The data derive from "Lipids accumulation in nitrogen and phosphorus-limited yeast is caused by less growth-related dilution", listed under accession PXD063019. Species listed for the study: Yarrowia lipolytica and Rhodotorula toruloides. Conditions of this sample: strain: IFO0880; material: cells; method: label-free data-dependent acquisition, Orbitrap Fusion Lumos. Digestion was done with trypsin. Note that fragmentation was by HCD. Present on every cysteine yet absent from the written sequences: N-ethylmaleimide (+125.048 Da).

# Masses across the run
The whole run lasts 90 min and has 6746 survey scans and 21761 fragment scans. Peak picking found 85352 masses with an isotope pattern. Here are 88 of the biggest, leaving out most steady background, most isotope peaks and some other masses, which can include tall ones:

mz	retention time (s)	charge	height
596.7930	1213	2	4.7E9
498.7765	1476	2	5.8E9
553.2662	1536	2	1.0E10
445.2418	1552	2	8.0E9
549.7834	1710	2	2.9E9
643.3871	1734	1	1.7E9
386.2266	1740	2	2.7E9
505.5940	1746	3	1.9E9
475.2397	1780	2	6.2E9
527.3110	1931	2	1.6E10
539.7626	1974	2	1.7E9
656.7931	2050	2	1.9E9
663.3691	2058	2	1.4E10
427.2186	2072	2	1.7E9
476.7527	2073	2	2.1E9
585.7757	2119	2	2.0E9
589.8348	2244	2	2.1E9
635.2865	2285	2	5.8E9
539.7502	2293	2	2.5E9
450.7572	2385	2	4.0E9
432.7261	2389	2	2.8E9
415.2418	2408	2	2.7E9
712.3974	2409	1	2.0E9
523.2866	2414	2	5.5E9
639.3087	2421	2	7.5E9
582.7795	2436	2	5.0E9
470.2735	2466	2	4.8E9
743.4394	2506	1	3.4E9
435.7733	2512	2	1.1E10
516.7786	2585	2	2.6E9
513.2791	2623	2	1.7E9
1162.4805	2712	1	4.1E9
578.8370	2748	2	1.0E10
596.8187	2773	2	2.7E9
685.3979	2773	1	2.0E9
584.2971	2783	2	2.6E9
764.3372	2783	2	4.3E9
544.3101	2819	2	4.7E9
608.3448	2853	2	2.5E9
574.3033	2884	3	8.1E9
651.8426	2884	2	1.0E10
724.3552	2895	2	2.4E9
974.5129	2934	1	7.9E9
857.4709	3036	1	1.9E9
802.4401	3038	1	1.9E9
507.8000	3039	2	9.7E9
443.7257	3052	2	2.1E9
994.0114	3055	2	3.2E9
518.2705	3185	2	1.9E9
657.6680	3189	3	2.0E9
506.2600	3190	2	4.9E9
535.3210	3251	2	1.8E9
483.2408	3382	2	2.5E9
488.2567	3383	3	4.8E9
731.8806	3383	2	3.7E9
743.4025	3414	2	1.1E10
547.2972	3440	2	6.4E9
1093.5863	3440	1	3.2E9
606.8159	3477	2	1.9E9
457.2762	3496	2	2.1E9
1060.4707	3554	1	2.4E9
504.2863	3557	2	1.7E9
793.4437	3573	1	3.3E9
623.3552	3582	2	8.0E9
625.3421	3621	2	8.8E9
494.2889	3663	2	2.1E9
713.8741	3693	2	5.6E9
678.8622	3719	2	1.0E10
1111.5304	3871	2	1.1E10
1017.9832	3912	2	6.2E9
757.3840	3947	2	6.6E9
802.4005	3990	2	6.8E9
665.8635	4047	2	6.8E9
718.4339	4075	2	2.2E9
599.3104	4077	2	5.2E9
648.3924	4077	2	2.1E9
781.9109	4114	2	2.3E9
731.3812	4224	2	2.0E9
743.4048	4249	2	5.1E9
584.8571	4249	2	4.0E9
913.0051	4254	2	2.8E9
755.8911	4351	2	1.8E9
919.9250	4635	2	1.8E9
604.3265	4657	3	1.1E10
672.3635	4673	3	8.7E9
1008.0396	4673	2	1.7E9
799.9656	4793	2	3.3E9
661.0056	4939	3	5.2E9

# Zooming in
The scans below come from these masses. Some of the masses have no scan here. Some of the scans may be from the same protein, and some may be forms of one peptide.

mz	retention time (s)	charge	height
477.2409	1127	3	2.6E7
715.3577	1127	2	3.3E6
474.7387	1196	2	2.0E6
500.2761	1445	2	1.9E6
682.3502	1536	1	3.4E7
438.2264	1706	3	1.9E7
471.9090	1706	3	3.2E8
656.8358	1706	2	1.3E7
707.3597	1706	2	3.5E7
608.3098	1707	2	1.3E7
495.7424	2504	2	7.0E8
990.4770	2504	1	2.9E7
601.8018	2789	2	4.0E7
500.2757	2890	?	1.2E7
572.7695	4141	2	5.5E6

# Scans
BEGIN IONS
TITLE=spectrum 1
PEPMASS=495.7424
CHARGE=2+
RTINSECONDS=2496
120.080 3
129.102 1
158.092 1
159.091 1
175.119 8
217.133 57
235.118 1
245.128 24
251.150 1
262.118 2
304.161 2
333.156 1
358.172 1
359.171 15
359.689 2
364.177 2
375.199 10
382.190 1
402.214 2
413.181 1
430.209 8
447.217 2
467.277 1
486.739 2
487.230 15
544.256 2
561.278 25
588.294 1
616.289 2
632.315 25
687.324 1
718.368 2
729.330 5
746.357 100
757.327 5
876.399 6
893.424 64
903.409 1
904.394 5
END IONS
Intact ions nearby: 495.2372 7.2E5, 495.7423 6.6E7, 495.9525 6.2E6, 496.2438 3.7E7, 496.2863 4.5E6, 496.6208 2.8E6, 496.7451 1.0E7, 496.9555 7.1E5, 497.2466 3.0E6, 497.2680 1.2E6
Annotation: 175.12: y1 | 304.16: y2 | 375.20: y3 | 561.28: y4 | 632.32: y5 | 746.36: y6 | 893.42: y7 | 447.22: y7++ | 245.13: b2 | 359.17: b3 | 430.21: b4 | 616.29: b5 | 687.32: b6 | 158.09: y1-NH3 | 358.17: y3-NH3 | 544.26: y4-NH3 | 729.33: y6-NH3 | 876.40: y7-NH3 | 413.18: b4-NH3 | 217.13: a2 | 402.21: a4 | 588.29: a5 | 486.74: prec-H2O++ | 487.23: prec-NH3++ | 262.12: int FN | 333.16: int FNA | 120.08: F immonium | 159.09: W immonium
Putative IDs:
1. PFNAWAER | confident, 99%

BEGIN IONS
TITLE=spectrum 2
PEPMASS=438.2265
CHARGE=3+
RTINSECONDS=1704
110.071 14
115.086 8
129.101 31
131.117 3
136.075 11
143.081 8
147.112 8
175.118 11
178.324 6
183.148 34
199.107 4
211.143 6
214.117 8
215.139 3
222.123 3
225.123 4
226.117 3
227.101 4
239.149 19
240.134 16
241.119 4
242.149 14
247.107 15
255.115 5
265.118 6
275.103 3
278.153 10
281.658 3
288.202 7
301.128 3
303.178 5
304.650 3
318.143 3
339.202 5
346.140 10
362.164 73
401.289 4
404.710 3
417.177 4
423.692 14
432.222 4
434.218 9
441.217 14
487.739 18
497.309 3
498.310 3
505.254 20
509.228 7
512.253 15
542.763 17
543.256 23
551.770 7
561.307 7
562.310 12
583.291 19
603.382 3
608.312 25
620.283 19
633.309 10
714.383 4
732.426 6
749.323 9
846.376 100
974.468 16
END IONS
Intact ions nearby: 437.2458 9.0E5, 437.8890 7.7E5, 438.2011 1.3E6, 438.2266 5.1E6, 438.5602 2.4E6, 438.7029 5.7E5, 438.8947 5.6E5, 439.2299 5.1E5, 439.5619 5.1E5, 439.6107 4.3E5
Annotation: 175.12: y1 | 303.18: y2 | 434.22: y3 | 505.25: y4 | 620.28: y5 | 749.32: y6 | 846.38: y7 | 423.69: y7++ | 974.47: y8 | 487.74: y8++ | 551.77: y9++ | 608.31: y10++ | 211.14: b2 | 339.20: b3 | 404.71: b7++ | 542.76: y9-H2O++ | 543.26: y9-NH3++ | 183.15: a2 | 432.22: prec-H2O+++ | 199.11: int PE-CO | 227.10: int PE | 242.15: int LQ
Putative IDs:
1. PLQKPEDAMQR | confident, 99%

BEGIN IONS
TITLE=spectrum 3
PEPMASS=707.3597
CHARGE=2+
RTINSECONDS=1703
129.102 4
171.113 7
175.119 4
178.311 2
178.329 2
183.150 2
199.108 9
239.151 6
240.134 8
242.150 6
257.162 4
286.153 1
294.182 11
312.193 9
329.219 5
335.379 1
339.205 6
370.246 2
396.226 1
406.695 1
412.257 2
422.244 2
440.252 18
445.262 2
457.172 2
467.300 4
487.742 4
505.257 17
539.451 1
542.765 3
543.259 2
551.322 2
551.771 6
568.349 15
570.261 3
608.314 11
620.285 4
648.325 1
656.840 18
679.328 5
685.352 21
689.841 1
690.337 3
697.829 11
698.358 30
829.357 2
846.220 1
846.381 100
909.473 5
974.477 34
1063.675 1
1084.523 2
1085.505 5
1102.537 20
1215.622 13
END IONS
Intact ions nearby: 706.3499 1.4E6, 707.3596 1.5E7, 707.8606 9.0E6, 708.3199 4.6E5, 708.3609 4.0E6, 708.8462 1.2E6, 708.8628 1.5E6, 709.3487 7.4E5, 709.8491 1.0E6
Relative to scan 2, this peptide measures about 101.05 Da heavier. The two peak together, so the shorter may have broken off the longer in the ion source. Shared peaks include scan 2's y1, y4, y5, y7, y8, y8++, y9++ and y10++. Moved by the same mass: scan 2's b2 to 312.19 (b3 here), b3 to 440.25 (b4 here).
Annotation: 175.12: y1 | 505.26: y4 | 620.29: y5 | 846.38: y7 | 974.48: y8 | 487.74: y8++ | 1102.54: y9 | 551.77: y9++ | 1215.62: y10 | 608.31: y10++ | 656.84: y11++ | 199.11: b2 | 312.19: b3 | 440.25: b4 | 568.35: b5 | 909.47: b8 | 286.15: y2-NH3 | 829.36: y7-NH3 | 1084.52: y9-H2O | 1085.51: y9-NH3 | 542.77: y9-H2O++ | 543.26: y9-NH3++ | 648.33: y11-NH3++ | 294.18: b3-H2O | 422.24: b4-H2O | 551.32: b5-NH3 | 171.11: a2 | 412.26: a4 | 698.36: prec-H2O++ | 242.15: int LQ | 257.16: int QK | 339.21: int PLQ | 370.25: int LQK | 467.30: int PLQK
Putative IDs:
1. TPLQKPEDAMQR | confident, 99%

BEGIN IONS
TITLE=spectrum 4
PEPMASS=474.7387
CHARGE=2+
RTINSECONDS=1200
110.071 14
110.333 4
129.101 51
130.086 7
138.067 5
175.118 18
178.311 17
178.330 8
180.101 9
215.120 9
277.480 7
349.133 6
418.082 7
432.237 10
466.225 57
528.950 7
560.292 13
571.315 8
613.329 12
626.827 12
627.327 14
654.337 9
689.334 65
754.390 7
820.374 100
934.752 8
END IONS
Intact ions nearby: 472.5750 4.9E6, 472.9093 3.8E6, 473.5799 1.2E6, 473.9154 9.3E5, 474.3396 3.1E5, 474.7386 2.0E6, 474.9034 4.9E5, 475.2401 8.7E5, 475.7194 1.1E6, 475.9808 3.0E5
Annotation: 175.12: y1 | 432.24: y3 | 560.29: y4 | 689.33: y5 | 820.37: y6 | 466.23: prec-NH3++
Putative IDs:
1. KMEQWAR | confident, 99%

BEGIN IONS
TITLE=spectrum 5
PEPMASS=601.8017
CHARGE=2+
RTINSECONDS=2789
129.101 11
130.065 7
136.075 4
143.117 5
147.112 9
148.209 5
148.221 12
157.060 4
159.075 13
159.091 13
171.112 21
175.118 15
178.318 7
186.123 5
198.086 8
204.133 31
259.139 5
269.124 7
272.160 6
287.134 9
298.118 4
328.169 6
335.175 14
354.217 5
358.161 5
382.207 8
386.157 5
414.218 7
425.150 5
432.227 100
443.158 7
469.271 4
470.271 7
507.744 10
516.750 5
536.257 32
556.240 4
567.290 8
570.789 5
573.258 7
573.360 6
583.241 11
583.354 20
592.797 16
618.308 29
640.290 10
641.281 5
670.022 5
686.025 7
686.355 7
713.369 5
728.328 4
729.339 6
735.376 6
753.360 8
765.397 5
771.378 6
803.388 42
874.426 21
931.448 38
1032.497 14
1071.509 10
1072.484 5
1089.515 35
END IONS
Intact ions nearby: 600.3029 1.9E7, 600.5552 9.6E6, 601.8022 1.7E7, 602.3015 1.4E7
Annotation: 147.11: y1 | 204.13: y2 | 335.18: y3 | 432.23: y4 | 618.31: y5 | 803.39: y7 | 874.43: y8 | 931.45: y9 | 1032.50: y10 | 516.75: y10++ | 1089.52: y11 | 171.11: b2 | 272.16: b3 | 771.38: b8 | 129.10: y1-H2O | 186.12: y2-H2O | 414.22: y4-H2O | 729.34: y6-NH3 | 507.74: y10-H2O++ | 1071.51: y11-H2O | 1072.48: y11-NH3 | 536.26: y11-H2O++ | 382.21: b5-H2O | 567.29: b7-H2O | 753.36: b8-H2O | 143.12: a2 | 592.80: prec-H2O++ | 159.08: int GT | 287.13: int GTGA | 159.09: W immonium
Putative IDs:
1. IGTGAGQWPMGK | confident, 99%

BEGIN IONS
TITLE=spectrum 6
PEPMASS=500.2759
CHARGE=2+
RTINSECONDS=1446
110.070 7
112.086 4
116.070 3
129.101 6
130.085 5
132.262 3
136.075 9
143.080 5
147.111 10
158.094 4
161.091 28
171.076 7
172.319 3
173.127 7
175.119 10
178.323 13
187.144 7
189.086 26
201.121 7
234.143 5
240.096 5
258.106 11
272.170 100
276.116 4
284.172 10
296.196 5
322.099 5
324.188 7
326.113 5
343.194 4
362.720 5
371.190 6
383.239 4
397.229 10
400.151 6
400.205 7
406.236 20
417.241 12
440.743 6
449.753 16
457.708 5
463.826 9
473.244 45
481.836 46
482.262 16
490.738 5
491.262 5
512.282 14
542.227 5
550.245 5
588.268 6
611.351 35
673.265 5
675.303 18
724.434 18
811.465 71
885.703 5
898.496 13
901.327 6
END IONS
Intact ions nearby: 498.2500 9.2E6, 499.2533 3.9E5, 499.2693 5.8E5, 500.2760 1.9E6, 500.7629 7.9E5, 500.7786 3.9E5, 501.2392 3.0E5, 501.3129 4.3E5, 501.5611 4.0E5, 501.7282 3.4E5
Annotation: 147.11: y1 | 284.17: y2 | 383.24: y3 | 512.28: y4 | 611.35: y5 | 724.43: y6 | 362.72: y6++ | 811.47: y7 | 406.24: y7++ | 898.50: y8 | 449.75: y8++ | 189.09: b2 | 276.12: b3 | 129.10: y1-H2O | 130.09: y1-NH3 | 397.23: y7-H2O++ | 440.74: y8-H2O++ | 171.08: b2-H2O | 258.11: b3-H2O | 371.19: b4-H2O | 161.09: a2 | 491.26: prec-H2O++ | 173.13: int SL-CO | 201.12: int SL | 110.07: H immonium
Putative IDs:
1. TSSLVEVHK | confident, 99%

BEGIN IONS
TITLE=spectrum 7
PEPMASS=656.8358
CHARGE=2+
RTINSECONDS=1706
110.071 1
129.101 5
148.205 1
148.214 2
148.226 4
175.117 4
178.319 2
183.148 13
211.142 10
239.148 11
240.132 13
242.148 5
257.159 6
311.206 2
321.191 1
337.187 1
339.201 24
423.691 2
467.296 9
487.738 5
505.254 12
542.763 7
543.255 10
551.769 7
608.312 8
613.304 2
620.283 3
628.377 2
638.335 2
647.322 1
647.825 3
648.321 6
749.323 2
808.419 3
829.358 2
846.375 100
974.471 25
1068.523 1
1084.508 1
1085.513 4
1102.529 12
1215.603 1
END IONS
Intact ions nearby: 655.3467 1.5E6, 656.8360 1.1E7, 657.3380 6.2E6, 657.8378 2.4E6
The same neutral mass as scan 2, in a different charge state and at about the same time. Shared peaks include scan 2's y5, y6, y7, y7++, y8, y8++, y9++ and y10++.
Annotation: 175.12: y1 | 505.25: y4 | 620.28: y5 | 749.32: y6 | 846.38: y7 | 423.69: y7++ | 974.47: y8 | 487.74: y8++ | 1102.53: y9 | 551.77: y9++ | 1215.60: y10 | 608.31: y10++ | 211.14: b2 | 339.20: b3 | 467.30: b4 | 808.42: b7 | 542.76: y9-H2O++ | 543.26: y9-NH3++ | 321.19: b3-H2O | 183.15: a2 | 311.21: a3 | 647.83: prec-H2O++ | 648.32: prec-NH3++ | 242.15: int LQ | 257.16: int QK
Putative IDs:
1. PLQKPEDAMQR | confident, 99%

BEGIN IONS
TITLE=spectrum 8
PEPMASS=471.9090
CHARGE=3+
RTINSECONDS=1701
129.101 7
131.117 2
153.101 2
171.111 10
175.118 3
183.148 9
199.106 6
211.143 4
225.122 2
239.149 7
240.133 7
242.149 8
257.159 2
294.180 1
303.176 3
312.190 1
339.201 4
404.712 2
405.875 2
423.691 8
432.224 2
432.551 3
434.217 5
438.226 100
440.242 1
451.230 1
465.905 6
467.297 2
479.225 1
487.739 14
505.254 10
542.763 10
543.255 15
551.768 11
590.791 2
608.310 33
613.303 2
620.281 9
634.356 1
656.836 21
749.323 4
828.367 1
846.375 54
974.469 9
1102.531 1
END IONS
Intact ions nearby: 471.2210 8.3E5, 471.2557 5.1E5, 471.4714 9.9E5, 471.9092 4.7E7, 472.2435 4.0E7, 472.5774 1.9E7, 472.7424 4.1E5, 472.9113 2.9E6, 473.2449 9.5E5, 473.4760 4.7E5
The same neutral mass as scan 3, at another charge and at about the same time. The peaks in common include that scan's y5, y7, y8, y8++, y9, y9++, y10++ and y11++.
Annotation: 175.12: y1 | 303.18: y2 | 434.22: y3 | 505.25: y4 | 620.28: y5 | 749.32: y6 | 846.38: y7 | 423.69: y7++ | 974.47: y8 | 487.74: y8++ | 1102.53: y9 | 551.77: y9++ | 608.31: y10++ | 405.88: y10+++ | 656.84: y11++ | 438.23: y11+++ | 199.11: b2 | 312.19: b3 | 828.37: y7-H2O | 479.23: y8-NH3++ | 542.76: y9-H2O++ | 543.26: y9-NH3++ | 294.18: b3-H2O | 171.11: a2 | 465.91: prec-H2O+++ | 183.15: int PL-CO | 211.14: int PL | 242.15: int LQ | 257.16: int QK | 339.20: int PLQ | 467.30: int PLQK
Putative IDs:
1. TPLQKPEDAMQR | confident, 99%

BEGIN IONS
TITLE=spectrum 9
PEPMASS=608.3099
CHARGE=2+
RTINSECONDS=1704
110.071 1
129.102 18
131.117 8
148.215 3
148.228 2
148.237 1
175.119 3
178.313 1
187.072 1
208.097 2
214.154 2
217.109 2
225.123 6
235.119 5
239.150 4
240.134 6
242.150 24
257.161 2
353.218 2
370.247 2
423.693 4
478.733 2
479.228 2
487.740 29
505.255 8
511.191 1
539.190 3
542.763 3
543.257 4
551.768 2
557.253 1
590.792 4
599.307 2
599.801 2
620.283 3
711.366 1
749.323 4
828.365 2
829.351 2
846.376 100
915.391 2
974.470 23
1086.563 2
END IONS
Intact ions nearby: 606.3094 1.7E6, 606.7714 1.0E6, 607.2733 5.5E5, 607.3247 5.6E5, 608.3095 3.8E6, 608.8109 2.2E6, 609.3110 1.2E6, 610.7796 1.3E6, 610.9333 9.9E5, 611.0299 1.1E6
Against scan 7, the neutral mass is about 97.05 Da lighter. The two peak together, so the shorter may have broken off the longer in the ion source. Recurring here: scan 7's y4, y5, y6, y7, y7++, y8, y8++ and y9++. Moved by the same mass: scan 7's b3 to 242.15 (b2 here), b4 to 370.25 (b3 here), b7 to 711.37 (b6 here).
Annotation: 175.12: y1 | 505.26: y4 | 620.28: y5 | 749.32: y6 | 846.38: y7 | 423.69: y7++ | 974.47: y8 | 487.74: y8++ | 551.77: y9++ | 242.15: b2 | 370.25: b3 | 711.37: b6 | 828.37: y7-H2O | 829.35: y7-NH3 | 478.73: y8-H2O++ | 479.23: y8-NH3++ | 542.76: y9-H2O++ | 543.26: y9-NH3++ | 225.12: b2-NH3 | 353.22: b3-NH3 | 214.15: a2 | 599.31: prec-H2O++ | 599.80: prec-NH3++ | 187.07: int DA | 257.16: int QK
Putative IDs:
1. LQKPEDAMQR | confident, 99%

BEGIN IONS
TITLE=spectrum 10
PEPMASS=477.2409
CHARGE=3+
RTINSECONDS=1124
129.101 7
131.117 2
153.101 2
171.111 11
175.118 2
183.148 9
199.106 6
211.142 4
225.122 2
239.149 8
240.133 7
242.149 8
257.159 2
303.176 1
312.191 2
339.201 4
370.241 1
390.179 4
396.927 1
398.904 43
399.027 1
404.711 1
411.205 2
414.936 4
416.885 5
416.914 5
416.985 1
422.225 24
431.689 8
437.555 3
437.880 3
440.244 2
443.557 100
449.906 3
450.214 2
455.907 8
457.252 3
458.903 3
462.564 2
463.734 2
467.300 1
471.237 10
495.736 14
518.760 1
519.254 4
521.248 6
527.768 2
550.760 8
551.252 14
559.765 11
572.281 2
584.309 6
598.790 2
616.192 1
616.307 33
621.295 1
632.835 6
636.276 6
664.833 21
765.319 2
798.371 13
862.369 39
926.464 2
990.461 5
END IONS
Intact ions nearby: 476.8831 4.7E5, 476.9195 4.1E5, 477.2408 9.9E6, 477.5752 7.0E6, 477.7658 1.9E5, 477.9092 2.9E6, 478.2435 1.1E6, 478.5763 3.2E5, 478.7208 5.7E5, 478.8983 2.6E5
Against scan 8, the neutral mass is about 16.00 Da heavier. Shared peaks include that scan's b2, b3, y1 and y2. Shifted by that mass: that scan's y3 to 450.21, y4 to 521.25, y5 to 636.28, y6 to 765.32, y7 to 862.37.
Annotation: 175.12: y1 | 303.18: y2 | 450.21: y3 | 521.25: y4 | 636.28: y5 | 765.32: y6 | 862.37: y7 | 431.69: y7++ | 990.46: y8 | 495.74: y8++ | 559.77: y9++ | 616.31: y10++ | 411.21: y10+++ | 664.83: y11++ | 443.56: y11+++ | 199.11: b2 | 312.19: b3 | 440.24: b4 | 457.25: y4-CH4SO | 572.28: y5-CH4SO | 798.37: y7-CH4SO | 926.46: y8-CH4SO | 463.73: y8-CH4SO++ | 527.77: y9-CH4SO++ | 550.76: y9-H2O++ | 551.25: y9-NH3++ | 584.31: y10-CH4SO++ | 632.84: y11-CH4SO++ | 171.11: a2 | 455.91: prec-CH4SO+++ | 471.24: prec-H2O+++ | 339.20: int PLQ | 370.24: int LQK | 467.30: int PLQK
Putative IDs:
1. TPLQKPEDAM[+15.9949]QR | confident, 99%

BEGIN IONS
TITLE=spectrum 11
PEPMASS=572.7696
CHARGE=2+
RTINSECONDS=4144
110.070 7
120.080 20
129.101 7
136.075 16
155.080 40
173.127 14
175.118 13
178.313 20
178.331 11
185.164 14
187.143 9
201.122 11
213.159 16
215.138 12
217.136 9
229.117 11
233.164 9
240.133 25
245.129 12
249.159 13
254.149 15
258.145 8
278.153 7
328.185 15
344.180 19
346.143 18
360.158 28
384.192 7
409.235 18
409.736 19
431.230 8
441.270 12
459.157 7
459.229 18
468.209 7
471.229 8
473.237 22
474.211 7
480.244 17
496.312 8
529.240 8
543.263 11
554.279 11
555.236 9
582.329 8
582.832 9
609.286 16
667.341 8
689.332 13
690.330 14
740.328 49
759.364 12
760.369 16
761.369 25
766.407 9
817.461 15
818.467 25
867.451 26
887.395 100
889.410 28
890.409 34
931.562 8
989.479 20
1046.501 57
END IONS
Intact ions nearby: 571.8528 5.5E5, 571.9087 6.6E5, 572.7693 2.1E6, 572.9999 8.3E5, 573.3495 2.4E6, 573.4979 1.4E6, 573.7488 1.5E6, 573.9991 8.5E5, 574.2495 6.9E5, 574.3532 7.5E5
Annotation: 480.24: y4 | 609.29: y5 | 740.33: y6 | 887.40: y7 | 258.15: b3 | 129.10: y1-H2O | 240.13: b3-H2O | 120.08: F immonium
Putative IDs:
1. GSIFMEFADK | probable, 90%

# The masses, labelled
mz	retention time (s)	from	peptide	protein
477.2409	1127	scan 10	TPLQKPEDAM[+15.9949]QR	BY PROTMAP: gi|472588334|gb|EMS25806.1| lupus La protein [Rhodosporidium toruloides NP11] gi|647396121|emb|CDR38144.1| RHTO0S03e04522g1_1 [Rhodosporidium toruloides] (A0A0K3C894)
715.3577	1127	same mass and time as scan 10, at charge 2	TPLQKPEDAM[+15.9949]QR	BY PROTMAP: gi|472588334|gb|EMS25806.1| lupus La protein [Rhodosporidium toruloides NP11] gi|647396121|emb|CDR38144.1| RHTO0S03e04522g1_1 [Rhodosporidium toruloides] (A0A0K3C894)
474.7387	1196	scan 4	KMEQWAR	BY PROTMAP: gi|472588334|gb|EMS25806.1| lupus La protein [Rhodosporidium toruloides NP11] gi|647396121|emb|CDR38144.1| RHTO0S03e04522g1_1 [Rhodosporidium toruloides] (A0A0K3C894)
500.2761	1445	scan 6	TSSLVEVHK	BY PROTMAP: gi|472588334|gb|EMS25806.1| lupus La protein [Rhodosporidium toruloides NP11] gi|647396121|emb|CDR38144.1| RHTO0S03e04522g1_1 [Rhodosporidium toruloides] (A0A0K3C894)
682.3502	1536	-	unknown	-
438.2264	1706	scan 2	PLQKPEDAMQR	BY PROTMAP: gi|472588334|gb|EMS25806.1| lupus La protein [Rhodosporidium toruloides NP11] gi|647396121|emb|CDR38144.1| RHTO0S03e04522g1_1 [Rhodosporidium toruloides] (A0A0K3C894)
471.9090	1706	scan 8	TPLQKPEDAMQR	BY PROTMAP: gi|472588334|gb|EMS25806.1| lupus La protein [Rhodosporidium toruloides NP11] gi|647396121|emb|CDR38144.1| RHTO0S03e04522g1_1 [Rhodosporidium toruloides] (A0A0K3C894)
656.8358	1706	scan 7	PLQKPEDAMQR	BY PROTMAP: gi|472588334|gb|EMS25806.1| lupus La protein [Rhodosporidium toruloides NP11] gi|647396121|emb|CDR38144.1| RHTO0S03e04522g1_1 [Rhodosporidium toruloides] (A0A0K3C894)
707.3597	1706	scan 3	TPLQKPEDAMQR	BY PROTMAP: gi|472588334|gb|EMS25806.1| lupus La protein [Rhodosporidium toruloides NP11] gi|647396121|emb|CDR38144.1| RHTO0S03e04522g1_1 [Rhodosporidium toruloides] (A0A0K3C894)
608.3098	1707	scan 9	LQKPEDAMQR	BY PROTMAP: gi|472588334|gb|EMS25806.1| lupus La protein [Rhodosporidium toruloides NP11] gi|647396121|emb|CDR38144.1| RHTO0S03e04522g1_1 [Rhodosporidium toruloides] (A0A0K3C894)
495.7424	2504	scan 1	PFNAWAER	BY PROTMAP: gi|472588334|gb|EMS25806.1| lupus La protein [Rhodosporidium toruloides NP11] gi|647396121|emb|CDR38144.1| RHTO0S03e04522g1_1 [Rhodosporidium toruloides] (A0A0K3C894)
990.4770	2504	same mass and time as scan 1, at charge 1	PFNAWAER	BY PROTMAP: gi|472588334|gb|EMS25806.1| lupus La protein [Rhodosporidium toruloides NP11] gi|647396121|emb|CDR38144.1| RHTO0S03e04522g1_1 [Rhodosporidium toruloides] (A0A0K3C894)
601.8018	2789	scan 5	IGTGAGQWPMGK	BY PROTMAP: gi|472588334|gb|EMS25806.1| lupus La protein [Rhodosporidium toruloides NP11] gi|647396121|emb|CDR38144.1| RHTO0S03e04522g1_1 [Rhodosporidium toruloides] (A0A0K3C894)
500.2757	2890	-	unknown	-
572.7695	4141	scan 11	GSIFMEFADK	BY PROTMAP: gi|472588334|gb|EMS25806.1| lupus La protein [Rhodosporidium toruloides NP11] gi|647396121|emb|CDR38144.1| RHTO0S03e04522g1_1 [Rhodosporidium toruloides] (A0A0K3C894)

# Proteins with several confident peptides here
- Scans 1, 2, 3, 4, 5, 6, 7, 8, 9, 10 and 11: 8 peptides of BY PROTMAP: gi|472588334|gb|EMS25806.1| lupus La protein [Rhodosporidium toruloides NP11] gi|647396121|emb|CDR38144.1| RHTO0S03e04522g1_1 [Rhodosporidium toruloides] (FGENESH: predicted gene_1.683, A0A0K3C894). These scans cover residues 108-116, 133-144, 177-183, 217-226, 286-293 and 359-370 of its 565 residues.